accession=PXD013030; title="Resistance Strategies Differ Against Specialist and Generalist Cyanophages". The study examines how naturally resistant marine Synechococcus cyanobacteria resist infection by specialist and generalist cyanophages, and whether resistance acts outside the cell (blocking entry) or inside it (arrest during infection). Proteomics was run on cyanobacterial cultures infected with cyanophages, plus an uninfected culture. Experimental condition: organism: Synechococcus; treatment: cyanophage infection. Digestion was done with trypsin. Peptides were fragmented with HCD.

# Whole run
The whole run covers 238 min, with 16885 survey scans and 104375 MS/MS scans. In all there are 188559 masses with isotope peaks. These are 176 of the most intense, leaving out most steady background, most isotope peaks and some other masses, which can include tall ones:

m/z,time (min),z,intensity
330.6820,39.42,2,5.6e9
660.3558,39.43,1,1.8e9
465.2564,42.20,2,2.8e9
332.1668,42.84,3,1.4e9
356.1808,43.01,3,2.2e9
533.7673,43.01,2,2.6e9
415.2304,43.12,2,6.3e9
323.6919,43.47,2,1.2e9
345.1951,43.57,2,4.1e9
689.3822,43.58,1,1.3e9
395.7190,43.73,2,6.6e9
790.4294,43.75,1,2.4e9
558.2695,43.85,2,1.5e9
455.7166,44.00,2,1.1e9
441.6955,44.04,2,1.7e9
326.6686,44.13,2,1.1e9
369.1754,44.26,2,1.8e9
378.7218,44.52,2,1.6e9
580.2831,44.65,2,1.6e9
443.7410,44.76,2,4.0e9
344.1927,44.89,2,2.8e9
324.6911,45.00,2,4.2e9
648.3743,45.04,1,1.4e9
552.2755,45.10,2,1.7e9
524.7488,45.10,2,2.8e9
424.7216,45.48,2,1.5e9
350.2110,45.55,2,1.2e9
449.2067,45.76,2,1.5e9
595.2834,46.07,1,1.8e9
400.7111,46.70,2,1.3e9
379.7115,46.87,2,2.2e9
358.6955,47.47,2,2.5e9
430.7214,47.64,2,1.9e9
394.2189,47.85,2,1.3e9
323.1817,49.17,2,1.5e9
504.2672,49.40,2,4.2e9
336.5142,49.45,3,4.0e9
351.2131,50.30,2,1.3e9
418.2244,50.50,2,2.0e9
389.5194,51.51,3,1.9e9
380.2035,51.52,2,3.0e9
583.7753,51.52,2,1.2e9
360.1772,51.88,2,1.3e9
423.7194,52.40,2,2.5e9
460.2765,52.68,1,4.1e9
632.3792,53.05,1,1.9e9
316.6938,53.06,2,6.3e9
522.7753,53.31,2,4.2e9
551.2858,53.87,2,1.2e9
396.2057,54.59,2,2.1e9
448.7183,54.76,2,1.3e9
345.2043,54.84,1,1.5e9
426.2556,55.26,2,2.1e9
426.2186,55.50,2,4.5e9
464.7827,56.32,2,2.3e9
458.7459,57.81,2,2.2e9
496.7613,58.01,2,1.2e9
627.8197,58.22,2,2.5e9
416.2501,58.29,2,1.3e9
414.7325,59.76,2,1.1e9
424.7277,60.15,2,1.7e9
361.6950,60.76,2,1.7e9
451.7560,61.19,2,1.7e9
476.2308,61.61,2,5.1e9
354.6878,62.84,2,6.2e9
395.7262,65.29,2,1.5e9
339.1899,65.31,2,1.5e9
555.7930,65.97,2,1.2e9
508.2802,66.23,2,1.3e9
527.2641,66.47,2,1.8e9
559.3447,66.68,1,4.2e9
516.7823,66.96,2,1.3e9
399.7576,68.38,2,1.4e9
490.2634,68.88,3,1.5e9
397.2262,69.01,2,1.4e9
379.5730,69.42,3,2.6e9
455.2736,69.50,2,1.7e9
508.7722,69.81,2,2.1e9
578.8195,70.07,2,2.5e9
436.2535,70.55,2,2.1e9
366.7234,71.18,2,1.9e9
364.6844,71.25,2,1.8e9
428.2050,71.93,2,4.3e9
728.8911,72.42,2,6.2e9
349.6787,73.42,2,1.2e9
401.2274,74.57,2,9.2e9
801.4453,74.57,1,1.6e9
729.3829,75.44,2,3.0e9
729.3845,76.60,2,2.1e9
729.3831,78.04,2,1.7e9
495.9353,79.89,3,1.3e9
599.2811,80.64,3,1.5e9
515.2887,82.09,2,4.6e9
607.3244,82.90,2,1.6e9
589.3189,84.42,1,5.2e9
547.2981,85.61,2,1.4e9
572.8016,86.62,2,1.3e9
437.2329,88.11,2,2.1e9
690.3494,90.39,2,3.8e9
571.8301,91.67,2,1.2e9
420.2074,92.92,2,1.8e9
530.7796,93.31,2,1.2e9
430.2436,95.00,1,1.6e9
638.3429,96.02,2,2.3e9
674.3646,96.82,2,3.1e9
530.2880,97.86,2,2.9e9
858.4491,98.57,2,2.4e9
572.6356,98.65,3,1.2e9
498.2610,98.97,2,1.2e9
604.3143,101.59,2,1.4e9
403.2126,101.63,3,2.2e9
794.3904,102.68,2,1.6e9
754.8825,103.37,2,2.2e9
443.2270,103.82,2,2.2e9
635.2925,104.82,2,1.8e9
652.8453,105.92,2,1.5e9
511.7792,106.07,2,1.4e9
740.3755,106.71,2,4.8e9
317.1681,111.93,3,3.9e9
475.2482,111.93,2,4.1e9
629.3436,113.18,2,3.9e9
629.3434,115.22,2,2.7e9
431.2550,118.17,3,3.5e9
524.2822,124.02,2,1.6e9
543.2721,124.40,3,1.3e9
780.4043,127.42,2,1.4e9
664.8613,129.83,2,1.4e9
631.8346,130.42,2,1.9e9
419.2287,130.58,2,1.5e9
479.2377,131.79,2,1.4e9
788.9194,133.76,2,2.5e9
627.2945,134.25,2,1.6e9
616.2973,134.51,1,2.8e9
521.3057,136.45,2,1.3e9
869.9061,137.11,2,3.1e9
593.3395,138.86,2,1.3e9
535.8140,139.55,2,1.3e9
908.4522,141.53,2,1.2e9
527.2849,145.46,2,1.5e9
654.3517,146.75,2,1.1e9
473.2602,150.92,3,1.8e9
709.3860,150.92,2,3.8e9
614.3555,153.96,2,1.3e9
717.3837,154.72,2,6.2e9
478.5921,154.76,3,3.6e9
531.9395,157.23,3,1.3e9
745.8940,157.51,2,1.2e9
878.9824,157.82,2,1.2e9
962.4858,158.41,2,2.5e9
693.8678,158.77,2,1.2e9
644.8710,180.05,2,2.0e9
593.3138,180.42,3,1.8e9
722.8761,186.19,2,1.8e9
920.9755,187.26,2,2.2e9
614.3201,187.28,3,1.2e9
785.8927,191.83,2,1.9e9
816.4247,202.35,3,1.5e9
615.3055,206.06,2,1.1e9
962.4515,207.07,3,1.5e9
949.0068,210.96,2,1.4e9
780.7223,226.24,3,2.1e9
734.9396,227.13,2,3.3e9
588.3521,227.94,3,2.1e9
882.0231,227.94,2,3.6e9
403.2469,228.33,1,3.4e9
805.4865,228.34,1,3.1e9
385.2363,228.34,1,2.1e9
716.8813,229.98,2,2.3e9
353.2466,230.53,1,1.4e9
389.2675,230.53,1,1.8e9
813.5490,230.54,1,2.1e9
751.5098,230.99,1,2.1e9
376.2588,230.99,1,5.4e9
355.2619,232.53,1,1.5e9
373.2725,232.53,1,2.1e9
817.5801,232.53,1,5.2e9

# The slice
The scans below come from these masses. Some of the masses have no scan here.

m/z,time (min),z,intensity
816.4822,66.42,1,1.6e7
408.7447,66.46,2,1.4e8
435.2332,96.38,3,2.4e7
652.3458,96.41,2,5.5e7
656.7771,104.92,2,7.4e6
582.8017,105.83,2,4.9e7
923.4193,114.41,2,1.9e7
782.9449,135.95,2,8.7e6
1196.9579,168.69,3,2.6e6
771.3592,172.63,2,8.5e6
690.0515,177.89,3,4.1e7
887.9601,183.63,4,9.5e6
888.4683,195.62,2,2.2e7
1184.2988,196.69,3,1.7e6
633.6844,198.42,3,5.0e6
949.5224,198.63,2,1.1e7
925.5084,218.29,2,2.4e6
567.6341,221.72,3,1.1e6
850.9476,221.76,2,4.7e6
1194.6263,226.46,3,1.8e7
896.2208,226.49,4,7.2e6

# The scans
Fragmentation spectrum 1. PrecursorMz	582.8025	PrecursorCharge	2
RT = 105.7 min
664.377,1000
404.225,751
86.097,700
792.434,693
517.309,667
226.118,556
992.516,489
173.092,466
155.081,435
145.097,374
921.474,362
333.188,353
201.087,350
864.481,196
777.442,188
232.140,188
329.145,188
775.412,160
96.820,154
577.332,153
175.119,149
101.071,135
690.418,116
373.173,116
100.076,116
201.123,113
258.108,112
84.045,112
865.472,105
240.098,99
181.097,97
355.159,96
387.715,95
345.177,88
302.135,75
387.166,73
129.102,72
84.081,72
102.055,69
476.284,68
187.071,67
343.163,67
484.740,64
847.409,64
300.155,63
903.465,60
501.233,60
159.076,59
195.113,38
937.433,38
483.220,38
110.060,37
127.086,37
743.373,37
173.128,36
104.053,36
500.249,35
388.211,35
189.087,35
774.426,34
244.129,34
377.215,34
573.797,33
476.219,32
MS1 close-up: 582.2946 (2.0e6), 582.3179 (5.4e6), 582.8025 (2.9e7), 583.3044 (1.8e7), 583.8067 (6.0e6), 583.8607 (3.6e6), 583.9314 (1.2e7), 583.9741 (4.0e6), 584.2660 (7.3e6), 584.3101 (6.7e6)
ID: ATAEQFLATGR (confidence 0.99)
Fragment matches:
  84.05 immonium E-H2O
  86.10 immonium L/I
  101.07 immonium Q
  102.06 immonium E
  145.10 a2+
  155.08 b2-H2O+
  159.08 internal TG
  173.09 b2+
  175.12 y1+
  201.09 internal AE
  226.12 b3-H2O+
  232.14 y2+
  240.10 internal EQ-H2O
  244.13 b3+
  258.11 internal EQ
  302.14 internal TAE
  329.15 internal AEQ
  333.19 y3+
  345.18 a4+
  355.16 b4-H2O+
  373.17 b4+
  387.72 y7-H2O++
  388.21 y7-NH3++
  404.23 y4+
  483.22 b5-H2O+
  501.23 b5+
  517.31 y5+
  573.80 parent-H2O++
  664.38 y6+
  743.37 b7-H2O+
  774.43 y7-H2O+
  775.41 y7-NH3+
  792.43 y7+
  903.47 y8-H2O+
  921.47 y8+
  992.52 y9+
Probable second peptide in the scan: ADLSSLTVTTR, charge 2, m/z 582.32; its peaks: b2+ 187.07, b3+ 300.16, y3+ 377.22, y4+ 476.28, y5+ 577.33, y6+ 690.42, y7+ 777.44, y8+ 864.48

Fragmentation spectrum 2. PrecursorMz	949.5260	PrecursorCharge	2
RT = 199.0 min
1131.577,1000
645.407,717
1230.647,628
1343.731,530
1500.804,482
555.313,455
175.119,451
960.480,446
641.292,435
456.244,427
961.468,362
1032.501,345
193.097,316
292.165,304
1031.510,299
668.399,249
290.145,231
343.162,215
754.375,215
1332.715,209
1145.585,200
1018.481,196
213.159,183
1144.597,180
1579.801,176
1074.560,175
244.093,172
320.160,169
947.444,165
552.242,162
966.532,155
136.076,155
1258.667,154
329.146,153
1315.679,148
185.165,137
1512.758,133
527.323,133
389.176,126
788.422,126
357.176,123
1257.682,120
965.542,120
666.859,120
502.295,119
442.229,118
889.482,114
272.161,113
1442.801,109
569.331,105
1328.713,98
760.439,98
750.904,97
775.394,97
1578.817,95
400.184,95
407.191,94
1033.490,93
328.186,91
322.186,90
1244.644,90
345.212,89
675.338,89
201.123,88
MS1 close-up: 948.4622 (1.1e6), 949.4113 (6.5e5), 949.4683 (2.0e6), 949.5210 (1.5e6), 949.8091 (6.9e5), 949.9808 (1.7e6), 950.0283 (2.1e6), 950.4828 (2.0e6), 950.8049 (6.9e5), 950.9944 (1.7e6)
ID: VLDQVIVGNAEDPLLFR (confidence 0.99)
Fragment matches:
  175.12 y1+
  185.17 a2+
  213.16 b2+
  322.19 y2+
  328.19 b3+
  343.16 internal DQV
  357.18 internal LDQ
  456.24 b4+
  555.31 b5+
  645.41 y5+
  668.40 b6+
  760.44 y6+
  889.48 y7+
  1074.56 y9+
  1131.58 y10+
  1230.65 y11+
  1343.73 y12+
  1442.80 y13+

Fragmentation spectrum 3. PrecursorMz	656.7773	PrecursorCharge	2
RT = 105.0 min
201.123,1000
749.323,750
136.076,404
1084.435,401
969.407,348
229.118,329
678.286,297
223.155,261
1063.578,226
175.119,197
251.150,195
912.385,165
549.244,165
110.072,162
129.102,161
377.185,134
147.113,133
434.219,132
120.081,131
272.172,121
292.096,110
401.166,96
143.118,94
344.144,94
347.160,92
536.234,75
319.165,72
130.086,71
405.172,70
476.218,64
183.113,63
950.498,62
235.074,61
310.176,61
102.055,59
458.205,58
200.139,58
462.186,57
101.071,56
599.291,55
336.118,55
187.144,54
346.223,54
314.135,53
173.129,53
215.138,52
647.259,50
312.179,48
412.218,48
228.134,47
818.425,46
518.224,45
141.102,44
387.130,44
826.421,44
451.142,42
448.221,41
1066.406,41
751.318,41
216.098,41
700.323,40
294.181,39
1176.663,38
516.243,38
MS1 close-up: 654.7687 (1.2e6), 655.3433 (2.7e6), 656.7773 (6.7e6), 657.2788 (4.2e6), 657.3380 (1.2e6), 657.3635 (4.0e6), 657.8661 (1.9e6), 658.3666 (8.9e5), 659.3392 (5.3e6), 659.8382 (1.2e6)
ID: DLDGYAEDC[Carbamidomethyl]VR (confidence 0.99)
Fragment matches:
  102.06 immonium E
  136.08 immonium Y
  175.12 y1+
  201.12 a2+
  229.12 b2+
  336.12 internal DGY
  344.14 b3+
  401.17 b4+
  434.22 y3+
  549.24 y4+
  678.29 y5+
  749.32 y6+
  912.39 y7+
  969.41 y8+
  1084.44 y9+

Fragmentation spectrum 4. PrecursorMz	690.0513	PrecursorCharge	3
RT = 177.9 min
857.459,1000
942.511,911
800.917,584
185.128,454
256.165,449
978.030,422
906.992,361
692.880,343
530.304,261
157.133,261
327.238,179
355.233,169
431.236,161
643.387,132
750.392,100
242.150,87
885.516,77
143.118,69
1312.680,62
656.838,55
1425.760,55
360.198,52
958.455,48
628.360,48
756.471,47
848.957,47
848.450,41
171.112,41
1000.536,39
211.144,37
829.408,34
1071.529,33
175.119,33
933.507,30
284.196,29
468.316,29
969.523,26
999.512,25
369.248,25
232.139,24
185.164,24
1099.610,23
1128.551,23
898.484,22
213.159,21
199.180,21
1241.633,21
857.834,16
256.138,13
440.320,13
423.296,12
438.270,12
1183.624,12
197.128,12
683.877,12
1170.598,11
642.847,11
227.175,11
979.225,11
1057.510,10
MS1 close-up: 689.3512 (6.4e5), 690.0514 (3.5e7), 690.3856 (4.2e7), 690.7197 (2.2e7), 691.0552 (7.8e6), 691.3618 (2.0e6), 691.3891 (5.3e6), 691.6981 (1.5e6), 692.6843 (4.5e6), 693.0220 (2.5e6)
ID: IAAVLTDERVDELIVAQGR (confidence 0.99)
Fragment matches:
  143.12 internal AV-CO
  157.13 a2+
  171.11 internal AV
  175.12 y1+
  185.13 b2+
  185.16 internal VL-CO
  199.18 internal LI-CO
  213.16 internal VL
  227.18 internal LI
  232.14 y2+
  242.15 internal AAV
  256.17 b3+
  284.20 internal AVL
  327.24 a4+
  355.23 b4+
  360.20 y3+
  431.24 y4+
  440.32 a5+
  468.32 b5+
  530.30 y5+
  628.36 y11++
  643.39 y6+
  656.84 b12++
  683.88 y12-H2O++
  692.88 y12++
  750.39 y13++
  756.47 y7+
  800.92 y14++
  848.45 y15-H2O++
  848.96 y15-H2O++ iso1
  857.46 y15++
  885.52 y8+
  898.48 y16-NH3++
  906.99 y16++
  933.51 y17-H2O++
  942.51 y17++
  978.03 y18++
  1000.54 y9+
  1099.61 y10+
  1183.62 b11+
  1312.68 b12+
  1425.76 b13+

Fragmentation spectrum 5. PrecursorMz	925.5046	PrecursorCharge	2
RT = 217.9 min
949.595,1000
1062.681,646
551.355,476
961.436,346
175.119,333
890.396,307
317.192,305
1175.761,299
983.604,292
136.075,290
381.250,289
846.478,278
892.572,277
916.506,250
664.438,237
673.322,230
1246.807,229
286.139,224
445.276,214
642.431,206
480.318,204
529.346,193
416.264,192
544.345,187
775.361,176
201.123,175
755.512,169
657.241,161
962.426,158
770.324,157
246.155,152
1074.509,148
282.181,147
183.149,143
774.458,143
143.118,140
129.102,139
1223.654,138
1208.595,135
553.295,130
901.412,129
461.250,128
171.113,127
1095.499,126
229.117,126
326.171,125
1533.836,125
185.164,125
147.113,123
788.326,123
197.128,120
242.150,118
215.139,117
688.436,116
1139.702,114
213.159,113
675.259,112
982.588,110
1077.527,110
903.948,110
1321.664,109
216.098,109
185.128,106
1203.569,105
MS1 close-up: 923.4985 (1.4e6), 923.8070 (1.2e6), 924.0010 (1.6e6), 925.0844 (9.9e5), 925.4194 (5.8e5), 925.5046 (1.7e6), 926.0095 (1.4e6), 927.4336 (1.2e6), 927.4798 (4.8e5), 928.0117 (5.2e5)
ID: SAGSGDEALLGHLLLVAAR (confidence 0.90)
Fragment matches:
  143.12 internal LG-CO
  171.11 internal LG
  175.12 y1+
  185.13 internal AL
  185.16 internal LV-CO
  213.16 internal LV
  216.10 b3+
  242.15 internal VAA
  246.16 y2+
  317.19 y3+
  416.26 y4+
  529.35 y5+
  642.43 y6+
  657.24 b8-H2O+
  675.26 b8+
  688.44 y13++
  755.51 y7+
  770.32 b9-H2O+
  774.46 y15++
  846.48 y17++
  892.57 y8+
  901.41 b10+
  916.51 parent-H2O++
  949.60 y9+
  1062.68 y10+
  1095.50 b12+
  1175.76 y11+
  1208.60 b13+
  1246.81 y12+
  1321.66 b14+
  1533.84 b16+

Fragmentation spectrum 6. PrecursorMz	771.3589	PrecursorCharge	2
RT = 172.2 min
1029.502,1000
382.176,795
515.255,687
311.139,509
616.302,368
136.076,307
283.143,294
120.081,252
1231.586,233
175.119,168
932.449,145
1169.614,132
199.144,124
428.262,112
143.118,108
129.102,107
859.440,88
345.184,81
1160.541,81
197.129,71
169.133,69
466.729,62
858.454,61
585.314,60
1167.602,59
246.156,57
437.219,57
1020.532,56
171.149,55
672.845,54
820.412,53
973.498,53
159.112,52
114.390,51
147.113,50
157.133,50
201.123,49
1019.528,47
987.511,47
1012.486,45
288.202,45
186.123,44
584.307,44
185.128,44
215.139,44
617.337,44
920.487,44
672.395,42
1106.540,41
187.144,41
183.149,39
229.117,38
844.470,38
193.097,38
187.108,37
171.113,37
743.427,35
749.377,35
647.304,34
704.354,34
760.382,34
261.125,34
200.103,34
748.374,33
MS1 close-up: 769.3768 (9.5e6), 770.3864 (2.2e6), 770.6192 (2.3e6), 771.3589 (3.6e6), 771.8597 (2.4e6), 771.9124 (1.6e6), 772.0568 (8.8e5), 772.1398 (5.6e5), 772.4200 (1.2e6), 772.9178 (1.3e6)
ID: YFAMPPMSLEEAR (confidence 0.99)
Fragment matches:
  120.08 immonium F
  136.08 immonium Y
  175.12 y1+
  201.12 internal SL
  246.16 y2+
  283.14 a2+
  311.14 b2+
  382.18 b3+
  466.73 y8++
  515.26 y9++
  704.35 y6+
  932.45 y8+
  1012.49 y9-NH3+
  1029.50 y9+
  1160.54 y10+
  1231.59 y11+

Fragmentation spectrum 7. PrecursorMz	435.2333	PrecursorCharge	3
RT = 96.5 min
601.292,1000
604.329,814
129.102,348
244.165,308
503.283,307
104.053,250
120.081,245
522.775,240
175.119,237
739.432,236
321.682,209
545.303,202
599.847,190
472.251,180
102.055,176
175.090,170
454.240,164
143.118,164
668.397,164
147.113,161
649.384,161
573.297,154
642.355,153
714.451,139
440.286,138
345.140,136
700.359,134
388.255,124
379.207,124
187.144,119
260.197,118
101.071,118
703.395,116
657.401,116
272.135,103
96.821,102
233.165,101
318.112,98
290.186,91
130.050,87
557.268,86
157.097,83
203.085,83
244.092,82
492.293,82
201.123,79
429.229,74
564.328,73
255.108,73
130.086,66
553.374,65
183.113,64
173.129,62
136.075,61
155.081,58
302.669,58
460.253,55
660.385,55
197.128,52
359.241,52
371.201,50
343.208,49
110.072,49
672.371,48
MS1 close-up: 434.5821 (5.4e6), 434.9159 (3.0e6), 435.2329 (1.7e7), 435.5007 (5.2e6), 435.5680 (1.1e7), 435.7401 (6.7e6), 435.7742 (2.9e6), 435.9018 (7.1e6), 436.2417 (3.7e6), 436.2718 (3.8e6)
ID: DRVTEVTDQLK (confidence 0.99)
Fragment matches:
  101.07 immonium Q
  102.06 immonium E
  129.10 y1-H2O+
  130.09 y1-NH3+
  147.11 y1+
  255.11 b2-NH3+
  260.20 y2+
  272.14 b2+
  302.67 y5++
  343.21 a3+
  345.14 internal TDQ
  371.20 b3+
  388.26 y3+
  429.23 parent-H2O+++
  454.24 b4-H2O+
  472.25 b4+
  503.28 y4+
  573.30 a5+
  601.29 b5+
  604.33 y5+
  672.37 a6+
  700.36 b6+
  703.40 y6+

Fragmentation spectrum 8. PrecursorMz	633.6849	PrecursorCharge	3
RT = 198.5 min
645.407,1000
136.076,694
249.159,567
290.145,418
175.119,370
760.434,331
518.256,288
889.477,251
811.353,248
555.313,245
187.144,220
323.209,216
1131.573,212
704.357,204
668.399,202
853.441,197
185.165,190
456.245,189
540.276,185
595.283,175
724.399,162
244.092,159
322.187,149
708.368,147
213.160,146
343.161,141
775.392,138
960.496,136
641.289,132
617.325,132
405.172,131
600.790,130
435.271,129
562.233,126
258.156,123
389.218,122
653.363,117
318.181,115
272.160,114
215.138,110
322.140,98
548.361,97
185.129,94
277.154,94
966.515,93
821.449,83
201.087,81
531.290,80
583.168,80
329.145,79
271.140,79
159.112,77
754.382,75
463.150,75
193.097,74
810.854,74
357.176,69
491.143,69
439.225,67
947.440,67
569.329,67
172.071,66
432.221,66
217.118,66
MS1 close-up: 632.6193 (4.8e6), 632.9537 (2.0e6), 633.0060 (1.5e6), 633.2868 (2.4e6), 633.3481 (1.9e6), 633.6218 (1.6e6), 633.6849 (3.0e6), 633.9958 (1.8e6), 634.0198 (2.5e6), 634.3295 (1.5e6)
ID: VLDQVIVGNAEDPLLFR as its M+1 isotope (confidence 0.99)
Fragment matches:
  175.12 y1+
  185.17 a2+
  213.16 b2+
  271.14 internal VGN
  322.19 y2+
  323.21 y5++
  343.16 internal DQV
  357.18 internal LDQ
  435.27 y3+
  456.25 b4+
  555.31 b5+
  645.41 y5+
  668.40 b6+
  760.43 y6+
  889.48 y7+
  1131.57 y10+

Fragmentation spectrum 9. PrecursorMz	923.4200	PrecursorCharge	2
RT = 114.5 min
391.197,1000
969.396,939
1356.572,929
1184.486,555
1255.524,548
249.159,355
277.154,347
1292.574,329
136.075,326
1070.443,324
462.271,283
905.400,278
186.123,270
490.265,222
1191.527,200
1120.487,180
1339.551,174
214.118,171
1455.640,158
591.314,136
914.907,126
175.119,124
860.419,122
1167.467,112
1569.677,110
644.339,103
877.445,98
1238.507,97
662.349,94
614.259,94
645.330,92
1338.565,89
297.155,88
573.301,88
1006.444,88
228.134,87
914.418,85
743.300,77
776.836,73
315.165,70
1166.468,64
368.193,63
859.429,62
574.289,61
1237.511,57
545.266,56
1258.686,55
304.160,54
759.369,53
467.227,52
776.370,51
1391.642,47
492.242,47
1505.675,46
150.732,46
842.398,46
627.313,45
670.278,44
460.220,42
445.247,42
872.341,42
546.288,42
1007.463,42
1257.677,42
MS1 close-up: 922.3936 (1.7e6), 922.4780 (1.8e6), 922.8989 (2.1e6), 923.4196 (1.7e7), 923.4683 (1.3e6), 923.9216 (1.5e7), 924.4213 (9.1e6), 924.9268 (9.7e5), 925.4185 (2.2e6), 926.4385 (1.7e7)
ID: YLNVTANTPEEM[Oxidation]YER (confidence 0.99)
Fragment matches:
  136.08 immonium Y
  175.12 y1+
  186.12 internal NV-CO
  214.12 internal NV
  228.13 internal LN
  249.16 a2+
  277.15 b2+
  297.16 internal NVT-H2O
  304.16 y2+
  315.17 internal NVT
  391.20 b3+
  462.27 a4+
  467.23 y3+
  490.27 b4+
  573.30 b5-H2O+
  574.29 b5-NH3+
  591.31 b5+
  614.26 y4+
  644.34 b6-H2O+
  645.33 b6-NH3+
  662.35 b6+
  670.28 y11-NH3++
  743.30 y5+
  759.37 b7-NH3+
  776.84 y13-NH3++
  859.43 b8-H2O+
  860.42 b8-NH3+
  872.34 y6+
  877.45 b8+
  905.40 y7-CH4SO+
  914.42 parent-H2O++
  914.91 parent-NH3++
  969.40 y7+
  1006.44 y8-CH4SO+
  1070.44 y8+
  1120.49 y9-CH4SO+
  1166.47 y9-H2O+
  1167.47 y9-NH3+
  1184.49 y9+
  1191.53 y10-CH4SO+
  1237.51 y10-H2O+
  1238.51 y10-NH3+
  1255.52 y10+
  1292.57 y11-CH4SO+
  1338.57 y11-H2O+
  1339.55 y11-NH3+
  1356.57 y11+
  1391.64 y12-CH4SO+
  1455.64 y12+
  1505.68 y13-CH4SO+
  1569.68 y13+

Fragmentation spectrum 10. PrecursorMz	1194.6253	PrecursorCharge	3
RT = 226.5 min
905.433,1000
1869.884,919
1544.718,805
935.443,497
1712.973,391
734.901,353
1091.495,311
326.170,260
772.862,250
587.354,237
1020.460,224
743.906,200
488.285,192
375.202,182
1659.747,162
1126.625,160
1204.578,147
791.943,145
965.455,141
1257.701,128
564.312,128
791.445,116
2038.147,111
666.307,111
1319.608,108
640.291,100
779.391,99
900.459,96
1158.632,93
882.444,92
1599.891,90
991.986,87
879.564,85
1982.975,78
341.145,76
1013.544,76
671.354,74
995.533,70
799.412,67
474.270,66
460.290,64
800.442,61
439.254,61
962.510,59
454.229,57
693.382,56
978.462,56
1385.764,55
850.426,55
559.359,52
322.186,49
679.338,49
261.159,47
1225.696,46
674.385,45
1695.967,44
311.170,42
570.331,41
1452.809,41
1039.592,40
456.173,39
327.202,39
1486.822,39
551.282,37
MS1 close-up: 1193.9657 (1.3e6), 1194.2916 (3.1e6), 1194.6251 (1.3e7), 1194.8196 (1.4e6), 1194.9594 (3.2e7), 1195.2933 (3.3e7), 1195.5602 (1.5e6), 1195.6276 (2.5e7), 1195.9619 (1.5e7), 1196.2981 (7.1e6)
ID: FINLVSC[Carbamidomethyl]KPVVQTLLPLDPQDIADPEDEIFR (confidence 0.99)
Fragment matches:
  261.16 b2+
  322.19 y2+
  326.17 internal PLD
  327.20 internal NLV
  341.15 internal DPQ
  375.20 b3+
  439.25 internal LPLD
  454.23 internal LDPQ
  456.17 internal DPQD
  460.29 a4+
  488.29 b4+
  551.28 internal PLDPQ
  559.36 a5+
  564.31 y4+
  570.33 b5-NH3+
  587.35 b5+
  640.29 internal PQDIAD
  666.31 internal PLDPQD
  674.39 b6+
  679.34 y5+
  693.38 b12++
  734.90 b13-H2O++
  743.91 b13++
  772.86 y13++
  791.45 b14-H2O++
  791.94 b14-H2O++ iso1
  800.44 b14++
  905.43 y7+
  935.44 y16++
  962.51 b8+
  991.99 y17++
  1020.46 y8+
  1091.50 y9+
  1158.63 b10+
  1204.58 y10+
  1257.70 b11+
  1319.61 y11+
  1385.76 b12+
  1544.72 y13+
  1599.89 b14+
  1659.75 y14+
  1712.97 b15+
  1869.88 y16+
  1982.98 y17+
  2038.15 b18+

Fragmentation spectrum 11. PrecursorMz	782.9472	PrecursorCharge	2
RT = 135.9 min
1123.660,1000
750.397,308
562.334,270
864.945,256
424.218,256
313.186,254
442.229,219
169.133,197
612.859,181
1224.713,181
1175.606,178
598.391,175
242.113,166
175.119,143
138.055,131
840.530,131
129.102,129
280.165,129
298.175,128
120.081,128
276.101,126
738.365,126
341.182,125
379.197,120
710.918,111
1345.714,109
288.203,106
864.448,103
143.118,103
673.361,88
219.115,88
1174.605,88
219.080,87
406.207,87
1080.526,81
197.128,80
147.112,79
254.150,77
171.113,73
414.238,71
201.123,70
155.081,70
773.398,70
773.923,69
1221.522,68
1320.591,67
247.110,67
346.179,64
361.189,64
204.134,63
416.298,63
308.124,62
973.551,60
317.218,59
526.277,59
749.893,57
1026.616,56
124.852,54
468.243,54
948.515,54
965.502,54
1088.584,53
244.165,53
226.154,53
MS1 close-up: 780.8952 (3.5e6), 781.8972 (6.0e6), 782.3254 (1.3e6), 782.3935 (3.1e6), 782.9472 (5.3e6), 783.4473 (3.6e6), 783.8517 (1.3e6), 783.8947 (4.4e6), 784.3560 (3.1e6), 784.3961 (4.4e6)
ID: SGPVTPWGK[Carbamidomethyl]PALGLK (confidence 0.75) or anything else (confidence 0.25)
Fragment matches:
  129.10 y1-H2O+
  147.11 y1+
  242.11 b3+
  254.15 internal GPV
  280.17 internal PVT-H2O
  298.18 internal PVT
  313.19 a4+
  317.22 y3+
  341.18 b4+
  424.22 b5-H2O+
  442.23 b5+
  526.28 internal PWGK[Carbamidomethyl]
  562.33 y10++
  598.39 y6+
  612.86 y11++
  710.92 y13++
  840.53 y8+
  1026.62 y9+
  1123.66 y10+
  1224.71 y11+

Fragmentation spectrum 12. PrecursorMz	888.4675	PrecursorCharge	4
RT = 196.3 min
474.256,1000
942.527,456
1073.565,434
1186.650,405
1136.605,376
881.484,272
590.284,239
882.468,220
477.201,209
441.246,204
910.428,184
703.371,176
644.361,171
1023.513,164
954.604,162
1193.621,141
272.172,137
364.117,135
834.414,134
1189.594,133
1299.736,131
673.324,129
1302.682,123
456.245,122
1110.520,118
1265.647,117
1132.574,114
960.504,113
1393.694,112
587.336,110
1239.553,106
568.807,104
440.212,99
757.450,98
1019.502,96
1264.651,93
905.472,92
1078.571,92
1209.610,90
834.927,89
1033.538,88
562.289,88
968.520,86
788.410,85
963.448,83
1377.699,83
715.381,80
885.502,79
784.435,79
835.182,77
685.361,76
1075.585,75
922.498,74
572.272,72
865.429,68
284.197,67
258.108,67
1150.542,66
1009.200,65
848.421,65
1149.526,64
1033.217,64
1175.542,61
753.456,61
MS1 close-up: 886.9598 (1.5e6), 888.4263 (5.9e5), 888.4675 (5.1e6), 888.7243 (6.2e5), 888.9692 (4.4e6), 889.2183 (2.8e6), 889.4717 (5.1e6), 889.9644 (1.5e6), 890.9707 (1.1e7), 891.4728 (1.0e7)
ID: NLPGQAVMAPVM[Oxidation]PAPVAAAVAPAAAEPASPPPAATATR as its M+3 isotope (confidence 0.25) or NLPGQAVMAPVMPAP[Oxidation]VAAAVAPAAAEPASPPPAATATR as its M+3 isotope (confidence 0.15) or NLPGQAVMAPVMP[Oxidation]APVAAAVAPAAAEPASPPPAATATR as its M+3 isotope (confidence 0.15) or anything else (confidence 0.45)
The fragments leave the site open.
Fragment matches (first sequence):
  441.25 y9++
  568.81 y12++
  784.44 y8+
  788.41 y17++
  865.43 b9-NH3+
  881.48 y9+
  968.52 y10+
  1078.57 b11+
  1136.61 y12+
  1265.65 y13+
  1393.69 b14+

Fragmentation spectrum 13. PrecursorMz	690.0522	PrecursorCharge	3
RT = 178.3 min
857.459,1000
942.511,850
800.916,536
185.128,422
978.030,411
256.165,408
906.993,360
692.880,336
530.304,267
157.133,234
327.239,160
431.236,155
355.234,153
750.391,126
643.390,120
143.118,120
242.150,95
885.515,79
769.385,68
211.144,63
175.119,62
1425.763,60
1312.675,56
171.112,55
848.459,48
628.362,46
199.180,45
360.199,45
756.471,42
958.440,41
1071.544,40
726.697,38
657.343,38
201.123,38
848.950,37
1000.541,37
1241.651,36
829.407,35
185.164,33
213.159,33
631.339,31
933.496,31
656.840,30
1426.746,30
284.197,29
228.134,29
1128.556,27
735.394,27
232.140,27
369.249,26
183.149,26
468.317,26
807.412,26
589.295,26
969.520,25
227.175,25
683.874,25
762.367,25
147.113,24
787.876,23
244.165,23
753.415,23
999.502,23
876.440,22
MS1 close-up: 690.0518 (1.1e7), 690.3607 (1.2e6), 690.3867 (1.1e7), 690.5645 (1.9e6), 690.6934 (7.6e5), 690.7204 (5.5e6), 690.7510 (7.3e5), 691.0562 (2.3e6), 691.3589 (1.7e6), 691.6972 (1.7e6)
The same precursor as scan 4 and at about the same time. The peaks in common include that scan's y11++, y12++, y13++, y14++, y15++, y16++, y17++ and y18++.
ID: IAAVLTDERVDELIVAQGR (confidence 0.99)
Fragment matches:
  143.12 internal AV-CO
  157.13 a2+
  171.11 internal AV
  175.12 y1+
  185.13 b2+
  185.16 internal VL-CO
  199.18 internal LI-CO
  213.16 internal VL
  227.18 internal LI
  232.14 y2+
  242.15 internal AAV
  256.17 b3+
  284.20 internal AVL
  327.24 a4+
  355.23 b4+
  360.20 y3+
  431.24 y4+
  468.32 b5+
  530.30 y5+
  628.36 y11++
  643.39 y6+
  656.84 b12++
  657.34 b12++ iso1
  683.87 y12-H2O++
  692.88 y12++
  750.39 y13++
  756.47 y7+
  800.92 y14++
  848.46 y15-H2O++
  848.95 y15-NH3++
  857.46 y15++
  885.52 y8+
  906.99 y16++
  942.51 y17++
  978.03 y18++
  1000.54 y9+
  1312.68 b12+
  1425.76 b13+

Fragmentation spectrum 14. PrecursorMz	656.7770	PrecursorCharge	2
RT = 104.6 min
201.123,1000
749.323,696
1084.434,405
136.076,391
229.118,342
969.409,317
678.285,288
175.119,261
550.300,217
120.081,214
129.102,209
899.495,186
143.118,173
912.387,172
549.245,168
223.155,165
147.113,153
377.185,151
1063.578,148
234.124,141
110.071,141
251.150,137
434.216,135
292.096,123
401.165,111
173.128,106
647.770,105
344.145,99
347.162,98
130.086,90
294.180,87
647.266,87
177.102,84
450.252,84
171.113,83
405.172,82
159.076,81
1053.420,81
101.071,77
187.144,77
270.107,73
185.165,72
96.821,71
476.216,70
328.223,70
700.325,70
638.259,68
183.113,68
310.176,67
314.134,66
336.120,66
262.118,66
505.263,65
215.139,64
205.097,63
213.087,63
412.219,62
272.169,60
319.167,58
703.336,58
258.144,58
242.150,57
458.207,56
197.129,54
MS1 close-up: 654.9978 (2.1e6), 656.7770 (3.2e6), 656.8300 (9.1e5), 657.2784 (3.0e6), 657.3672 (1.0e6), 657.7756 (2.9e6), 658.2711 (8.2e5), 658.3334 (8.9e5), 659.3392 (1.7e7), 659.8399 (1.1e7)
Same precursor as scan 3 and at about the same time. Recurring here: that scan's y1+, y3+, y4+, y5+, y6+, y7+, y8+ and y9+.
ID: DLDGYAEDC[Carbamidomethyl]VR (confidence 0.99)
Fragment matches:
  136.08 immonium Y
  175.12 y1+
  201.12 a2+
  229.12 b2+
  336.12 internal DGY
  344.15 b3+
  401.17 b4+
  434.22 y3+
  549.25 y4+
  647.77 parent-H2O++
  678.29 y5+
  749.32 y6+
  912.39 y7+
  969.41 y8+
  1084.43 y9+

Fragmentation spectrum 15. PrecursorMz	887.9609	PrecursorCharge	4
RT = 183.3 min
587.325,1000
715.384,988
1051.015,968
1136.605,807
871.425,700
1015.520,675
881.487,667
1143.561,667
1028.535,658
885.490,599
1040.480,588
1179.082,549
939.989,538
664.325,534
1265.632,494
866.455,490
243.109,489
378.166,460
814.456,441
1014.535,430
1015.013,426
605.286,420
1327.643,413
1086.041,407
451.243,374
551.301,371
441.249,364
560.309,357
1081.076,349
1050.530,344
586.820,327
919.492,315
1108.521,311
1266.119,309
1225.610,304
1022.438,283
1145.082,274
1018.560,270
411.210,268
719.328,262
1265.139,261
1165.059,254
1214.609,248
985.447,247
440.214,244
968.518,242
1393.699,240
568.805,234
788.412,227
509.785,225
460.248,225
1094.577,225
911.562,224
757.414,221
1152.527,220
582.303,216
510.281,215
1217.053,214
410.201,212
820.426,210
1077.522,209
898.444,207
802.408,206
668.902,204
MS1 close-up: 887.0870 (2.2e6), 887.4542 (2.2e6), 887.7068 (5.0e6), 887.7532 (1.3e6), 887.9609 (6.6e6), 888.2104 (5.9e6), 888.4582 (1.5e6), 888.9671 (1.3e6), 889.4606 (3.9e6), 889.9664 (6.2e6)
ID: NLPGQAVM[Oxidation]APVMPAPVAAAVAPAAAEPASPPPAATATR as its M+1 isotope (confidence 0.40) or NLP[Oxidation]GQAVMAPVMPAPVAAAVAPAAAEPASPPPAATATR as its M+1 isotope (confidence 0.20) or anything else (confidence 0.40)
The fragments leave the site open.
Fragment matches (first sequence):
  441.25 y9++
  568.81 y12++
  788.41 y17++
  881.49 y9+
  898.44 b9+
  968.52 y10+
  1094.58 b11+
  1136.61 y12+
  1225.61 b12+
  1265.63 y13+
  1393.70 b14+

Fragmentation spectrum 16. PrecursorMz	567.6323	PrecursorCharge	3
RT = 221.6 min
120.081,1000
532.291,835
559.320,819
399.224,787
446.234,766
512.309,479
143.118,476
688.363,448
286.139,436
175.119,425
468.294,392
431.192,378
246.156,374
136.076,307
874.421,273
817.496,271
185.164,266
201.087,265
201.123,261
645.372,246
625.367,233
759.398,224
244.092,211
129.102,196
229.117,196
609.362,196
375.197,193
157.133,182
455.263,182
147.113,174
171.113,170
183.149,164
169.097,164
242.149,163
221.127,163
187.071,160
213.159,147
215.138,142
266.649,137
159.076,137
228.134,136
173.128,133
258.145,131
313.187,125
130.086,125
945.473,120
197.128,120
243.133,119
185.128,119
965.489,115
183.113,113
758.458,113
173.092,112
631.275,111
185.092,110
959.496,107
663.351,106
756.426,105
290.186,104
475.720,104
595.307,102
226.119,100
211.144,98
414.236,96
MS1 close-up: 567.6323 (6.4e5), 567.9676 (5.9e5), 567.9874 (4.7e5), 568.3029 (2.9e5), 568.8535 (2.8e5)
ID: [Carbamidomethyl]-LDLLPFADAELAEAR (confidence 0.90)
Fragment matches:
  120.08 immonium F
  143.12 a1+
  157.13 internal LA-CO
  159.08 internal AD-CO
  171.11 b1+
  173.09 internal AE-CO
  175.12 y1+
  183.15 internal LP-CO
  185.13 internal LA
  187.07 internal AD
  201.09 internal AE
  201.12 internal DL-CO
  211.14 internal LP
  215.14 internal EL-CO
  229.12 internal DL
  243.13 internal EL
  246.16 y2+
  258.15 a2+
  286.14 b2+
  375.20 y3+
  399.22 b3+
  431.19 internal PFAD
  446.23 y4+
  512.31 b4+
  559.32 y5+
  609.36 b5+
  631.28 internal PFADAE
  688.36 y6+
  756.43 b6+
  759.40 y7+
  874.42 y8+
  945.47 y9+

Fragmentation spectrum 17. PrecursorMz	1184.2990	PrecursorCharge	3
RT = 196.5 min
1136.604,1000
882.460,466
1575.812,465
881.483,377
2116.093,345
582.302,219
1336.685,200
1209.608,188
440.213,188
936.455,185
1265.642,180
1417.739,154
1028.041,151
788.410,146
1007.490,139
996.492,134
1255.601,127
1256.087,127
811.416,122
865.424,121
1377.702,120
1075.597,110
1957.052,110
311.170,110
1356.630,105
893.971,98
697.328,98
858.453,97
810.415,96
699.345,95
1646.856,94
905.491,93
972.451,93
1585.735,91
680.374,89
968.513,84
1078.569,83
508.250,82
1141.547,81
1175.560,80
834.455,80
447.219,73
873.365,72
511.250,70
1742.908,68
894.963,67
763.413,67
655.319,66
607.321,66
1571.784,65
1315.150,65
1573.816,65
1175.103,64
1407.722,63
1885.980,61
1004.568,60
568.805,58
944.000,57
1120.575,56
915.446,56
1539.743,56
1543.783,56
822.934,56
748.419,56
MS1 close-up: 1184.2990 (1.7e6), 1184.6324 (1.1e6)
ID: NLPGQAVMAPVMPAP[Oxidation]VAAAVAPAAAEPASPPPAATATR as its M+3 isotope (confidence 0.75) or NLPGQAVMAPVMPAPVAAAVAP[Oxidation]AAAEPASPPPAATATR as its M+3 isotope (confidence 0.10) or anything else (confidence 0.15)
The fragments leave the site open.
Fragment matches (first sequence):
  311.17 internal APAA
  440.21 internal PAAAE
  568.81 y12++
  680.37 b7+
  788.41 y17++
  811.42 b8+
  865.42 b9-NH3+
  881.48 y9+
  882.46 b9+
  968.51 y10+
  1078.57 b11+
  1136.60 y12+
  1209.61 b12+
  1265.64 y13+
  1336.69 y14+
  1377.70 b14+
  1407.72 y15+
  1575.81 y17+
  1646.86 y18+

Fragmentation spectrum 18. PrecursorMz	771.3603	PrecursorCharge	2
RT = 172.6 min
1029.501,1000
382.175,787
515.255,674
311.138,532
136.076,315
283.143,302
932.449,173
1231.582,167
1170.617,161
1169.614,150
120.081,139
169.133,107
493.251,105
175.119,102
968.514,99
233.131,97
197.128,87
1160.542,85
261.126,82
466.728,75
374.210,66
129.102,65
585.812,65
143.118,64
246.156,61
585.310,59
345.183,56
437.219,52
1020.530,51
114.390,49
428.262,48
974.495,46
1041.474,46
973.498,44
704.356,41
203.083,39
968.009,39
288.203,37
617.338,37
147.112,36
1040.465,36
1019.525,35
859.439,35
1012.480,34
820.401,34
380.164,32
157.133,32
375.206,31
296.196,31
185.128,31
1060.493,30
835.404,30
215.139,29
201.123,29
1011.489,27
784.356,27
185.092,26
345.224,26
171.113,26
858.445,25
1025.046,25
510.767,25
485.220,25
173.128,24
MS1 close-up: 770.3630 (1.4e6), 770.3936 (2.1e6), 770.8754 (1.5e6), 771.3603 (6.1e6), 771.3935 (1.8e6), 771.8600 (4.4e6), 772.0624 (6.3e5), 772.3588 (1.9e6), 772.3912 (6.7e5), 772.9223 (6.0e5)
Same precursor as scan 6 and at about the same time. The peaks in common include that scan's y2+, y6+, y8+, y8++, y9+, y9++, y10+ and y11+.
ID: YFAMPPMSLEEAR (confidence 0.99)
Fragment matches:
  120.08 immonium F
  136.08 immonium Y
  173.13 internal SL-CO
  175.12 y1+
  201.12 internal SL
  203.08 internal AM
  246.16 y2+
  283.14 a2+
  311.14 b2+
  382.18 b3+
  466.73 y8++
  515.26 y9++
  704.36 y6+
  835.40 y7+
  932.45 y8+
  1011.49 y9-H2O+
  1012.48 y9-NH3+
  1029.50 y9+
  1160.54 y10+
  1231.58 y11+

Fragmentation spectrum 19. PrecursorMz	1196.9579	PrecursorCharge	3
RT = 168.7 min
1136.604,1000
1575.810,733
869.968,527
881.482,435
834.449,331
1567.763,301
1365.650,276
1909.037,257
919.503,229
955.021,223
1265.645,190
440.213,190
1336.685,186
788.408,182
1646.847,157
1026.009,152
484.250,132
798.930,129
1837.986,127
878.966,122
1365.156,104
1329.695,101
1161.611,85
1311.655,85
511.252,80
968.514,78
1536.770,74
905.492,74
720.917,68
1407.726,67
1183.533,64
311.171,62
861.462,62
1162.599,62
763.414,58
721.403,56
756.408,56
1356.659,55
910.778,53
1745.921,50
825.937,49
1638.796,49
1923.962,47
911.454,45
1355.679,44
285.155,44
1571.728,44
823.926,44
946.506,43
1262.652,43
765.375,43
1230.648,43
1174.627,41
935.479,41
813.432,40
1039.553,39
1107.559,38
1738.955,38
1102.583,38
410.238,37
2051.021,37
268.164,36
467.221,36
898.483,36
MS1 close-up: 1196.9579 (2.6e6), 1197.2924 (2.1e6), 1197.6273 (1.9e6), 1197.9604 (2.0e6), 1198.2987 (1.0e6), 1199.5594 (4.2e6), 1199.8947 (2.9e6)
ID: [Carbamidomethyl]-NLPGQAVMAPVMPAPVAAAVAPAAAEPASPPPAATATR (confidence 0.40) or anything else (confidence 0.60)
Fragment matches:
  268.16 internal LPG
  285.16 b2+
  311.17 internal APAA
  410.24 internal PVAAA
  440.21 internal PAAAE
  788.41 y17++
  823.93 y18++
  881.48 y9+
  968.51 y10+
  1039.55 y11+
  1136.60 y12+
  1265.65 y13+
  1336.69 y14+
  1407.73 y15+
  1575.81 y17+
  1646.85 y18+
  1745.92 y19+

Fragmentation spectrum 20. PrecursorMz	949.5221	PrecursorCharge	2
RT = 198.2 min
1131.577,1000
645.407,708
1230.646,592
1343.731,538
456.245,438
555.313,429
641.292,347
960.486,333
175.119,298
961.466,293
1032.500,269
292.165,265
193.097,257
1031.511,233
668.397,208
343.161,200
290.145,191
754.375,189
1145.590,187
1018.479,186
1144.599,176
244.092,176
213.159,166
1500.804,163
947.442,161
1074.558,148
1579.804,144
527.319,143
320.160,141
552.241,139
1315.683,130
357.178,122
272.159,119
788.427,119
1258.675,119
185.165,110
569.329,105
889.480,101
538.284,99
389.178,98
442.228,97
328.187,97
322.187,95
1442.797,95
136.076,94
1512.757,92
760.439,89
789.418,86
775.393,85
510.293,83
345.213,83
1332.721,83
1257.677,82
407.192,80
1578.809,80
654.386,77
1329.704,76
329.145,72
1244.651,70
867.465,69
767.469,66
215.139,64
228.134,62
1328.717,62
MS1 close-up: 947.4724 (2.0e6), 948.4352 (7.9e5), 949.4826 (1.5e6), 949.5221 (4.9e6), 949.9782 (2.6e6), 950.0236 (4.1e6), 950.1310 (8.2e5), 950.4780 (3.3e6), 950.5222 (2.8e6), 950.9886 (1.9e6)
The same precursor as scan 2. Recurring here: that scan's y5+, y6+, y7+, y9+, y10+, y11+, y12+ and y13+.
ID: VLDQVIVGNAEDPLLFR (confidence 0.99)
Fragment matches:
  175.12 y1+
  185.17 a2+
  213.16 b2+
  228.13 internal QV
  244.09 internal DQ
  322.19 y2+
  328.19 b3+
  343.16 internal DQV
  357.18 internal LDQ
  456.25 b4+
  527.32 a5+
  538.28 b5-NH3+
  555.31 b5+
  645.41 y5+
  668.40 b6+
  760.44 y6+
  767.47 b7+
  889.48 y7+
  1074.56 y9+
  1131.58 y10+
  1230.65 y11+
  1343.73 y12+
  1442.80 y13+

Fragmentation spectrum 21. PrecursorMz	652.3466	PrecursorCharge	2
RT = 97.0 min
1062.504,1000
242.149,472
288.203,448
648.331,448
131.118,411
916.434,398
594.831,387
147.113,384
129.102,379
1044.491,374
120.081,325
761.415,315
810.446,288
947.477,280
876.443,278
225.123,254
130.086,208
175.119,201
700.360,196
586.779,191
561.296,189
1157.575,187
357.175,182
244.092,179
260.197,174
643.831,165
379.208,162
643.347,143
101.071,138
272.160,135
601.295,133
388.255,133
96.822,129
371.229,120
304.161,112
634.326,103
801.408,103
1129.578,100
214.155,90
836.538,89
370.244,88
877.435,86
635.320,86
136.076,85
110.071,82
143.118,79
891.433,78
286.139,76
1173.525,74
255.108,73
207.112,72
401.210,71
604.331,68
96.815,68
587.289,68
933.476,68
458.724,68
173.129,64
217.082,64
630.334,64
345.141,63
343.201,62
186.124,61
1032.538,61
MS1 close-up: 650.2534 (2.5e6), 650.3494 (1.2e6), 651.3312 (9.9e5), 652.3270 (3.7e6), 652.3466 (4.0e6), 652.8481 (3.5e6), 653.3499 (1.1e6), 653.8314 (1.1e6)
Same neutral mass as scan 7, in a different charge state. Recurring here: scan 7's b5+, b6+, y1+, y2+, y3+ and y5+.
ID: DRVTEVTDQLK (confidence 0.99)
Fragment matches:
  101.07 immonium Q
  129.10 y1-H2O+
  130.09 y1-NH3+
  147.11 y1+
  255.11 b2-NH3+
  260.20 y2+
  343.20 y6-H2O++
  345.14 internal TDQ
  357.18 internal DQL
  370.24 y3-H2O+
  371.23 y3-NH3+
  388.26 y3+
  401.21 b7++
  458.72 b8++
  594.83 y10++
  601.30 b5+
  604.33 y5+
  643.83 parent-NH3++
  700.36 b6+
  801.41 b7+
  916.43 b8+
  1044.49 b9+
  1129.58 a10+
  1157.58 b10+

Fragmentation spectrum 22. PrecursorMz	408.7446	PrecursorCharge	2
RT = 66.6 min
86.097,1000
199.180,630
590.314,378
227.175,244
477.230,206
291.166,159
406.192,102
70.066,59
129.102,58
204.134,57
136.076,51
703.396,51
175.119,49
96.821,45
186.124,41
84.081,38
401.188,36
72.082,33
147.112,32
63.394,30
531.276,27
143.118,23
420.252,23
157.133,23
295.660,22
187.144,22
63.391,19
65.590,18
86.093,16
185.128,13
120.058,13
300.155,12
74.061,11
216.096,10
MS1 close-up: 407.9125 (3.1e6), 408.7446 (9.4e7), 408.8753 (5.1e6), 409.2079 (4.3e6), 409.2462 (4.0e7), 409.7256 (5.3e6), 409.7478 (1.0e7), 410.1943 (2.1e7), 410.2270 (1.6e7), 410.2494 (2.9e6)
ID: LLIADSGK (confidence 0.99)
Fragment matches:
  84.08 immonium K-NH3
  86.10 immonium L/I
  129.10 y1-H2O+
  147.11 y1+
  157.13 internal IA-CO
  185.13 internal IA
  186.12 y2-H2O+
  199.18 a2+
  204.13 y2+
  227.18 b2+
  291.17 y3+
  295.66 y6++
  300.16 internal IAD
  406.19 y4+
  477.23 y5+
  590.31 y6+
  703.40 y7+

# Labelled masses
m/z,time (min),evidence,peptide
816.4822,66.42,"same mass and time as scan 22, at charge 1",LLIADSGK
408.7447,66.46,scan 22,LLIADSGK
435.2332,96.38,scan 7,DRVTEVTDQLK
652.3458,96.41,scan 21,DRVTEVTDQLK
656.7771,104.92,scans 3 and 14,DLDGYAEDC[Carbamidomethyl]VR
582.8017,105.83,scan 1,ATAEQFLATGR
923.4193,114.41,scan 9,YLNVTANTPEEM[Oxidation]YER
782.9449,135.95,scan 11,SGPVTPWGK[Carbamidomethyl]PALGLK (uncertain)
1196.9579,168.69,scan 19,[Carbamidomethyl]-NLPGQAVMAPVMPAPVAAAVAPAAAEPASPPPAATATR (only a guess)
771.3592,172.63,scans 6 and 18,YFAMPPMSLEEAR
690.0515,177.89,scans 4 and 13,IAAVLTDERVDELIVAQGR
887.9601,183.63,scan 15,NLPGQAVM[Oxidation]APVMPAPVAAAVAPAAAEPASPPPAATATR as its M+1 isotope (only a guess)
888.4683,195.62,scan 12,NLPGQAVMAPVM[Oxidation]PAPVAAAVAPAAAEPASPPPAATATR as its M+3 isotope (only a guess)
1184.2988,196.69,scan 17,NLPGQAVMAPVMPAP[Oxidation]VAAAVAPAAAEPASPPPAATATR as its M+3 isotope (site uncertain)
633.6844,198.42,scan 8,VLDQVIVGNAEDPLLFR as its M+1 isotope
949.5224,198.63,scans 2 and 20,VLDQVIVGNAEDPLLFR
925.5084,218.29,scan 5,SAGSGDEALLGHLLLVAAR
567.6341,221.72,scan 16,[Carbamidomethyl]-LDLLPFADAELAEAR
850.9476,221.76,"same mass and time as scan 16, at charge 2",[Carbamidomethyl]-LDLLPFADAELAEAR
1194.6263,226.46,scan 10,FINLVSC[Carbamidomethyl]KPVVQTLLPLDPQDIADPEDEIFR
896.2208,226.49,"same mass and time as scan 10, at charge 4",FINLVSC[Carbamidomethyl]KPVVQTLLPLDPQDIADPEDEIFR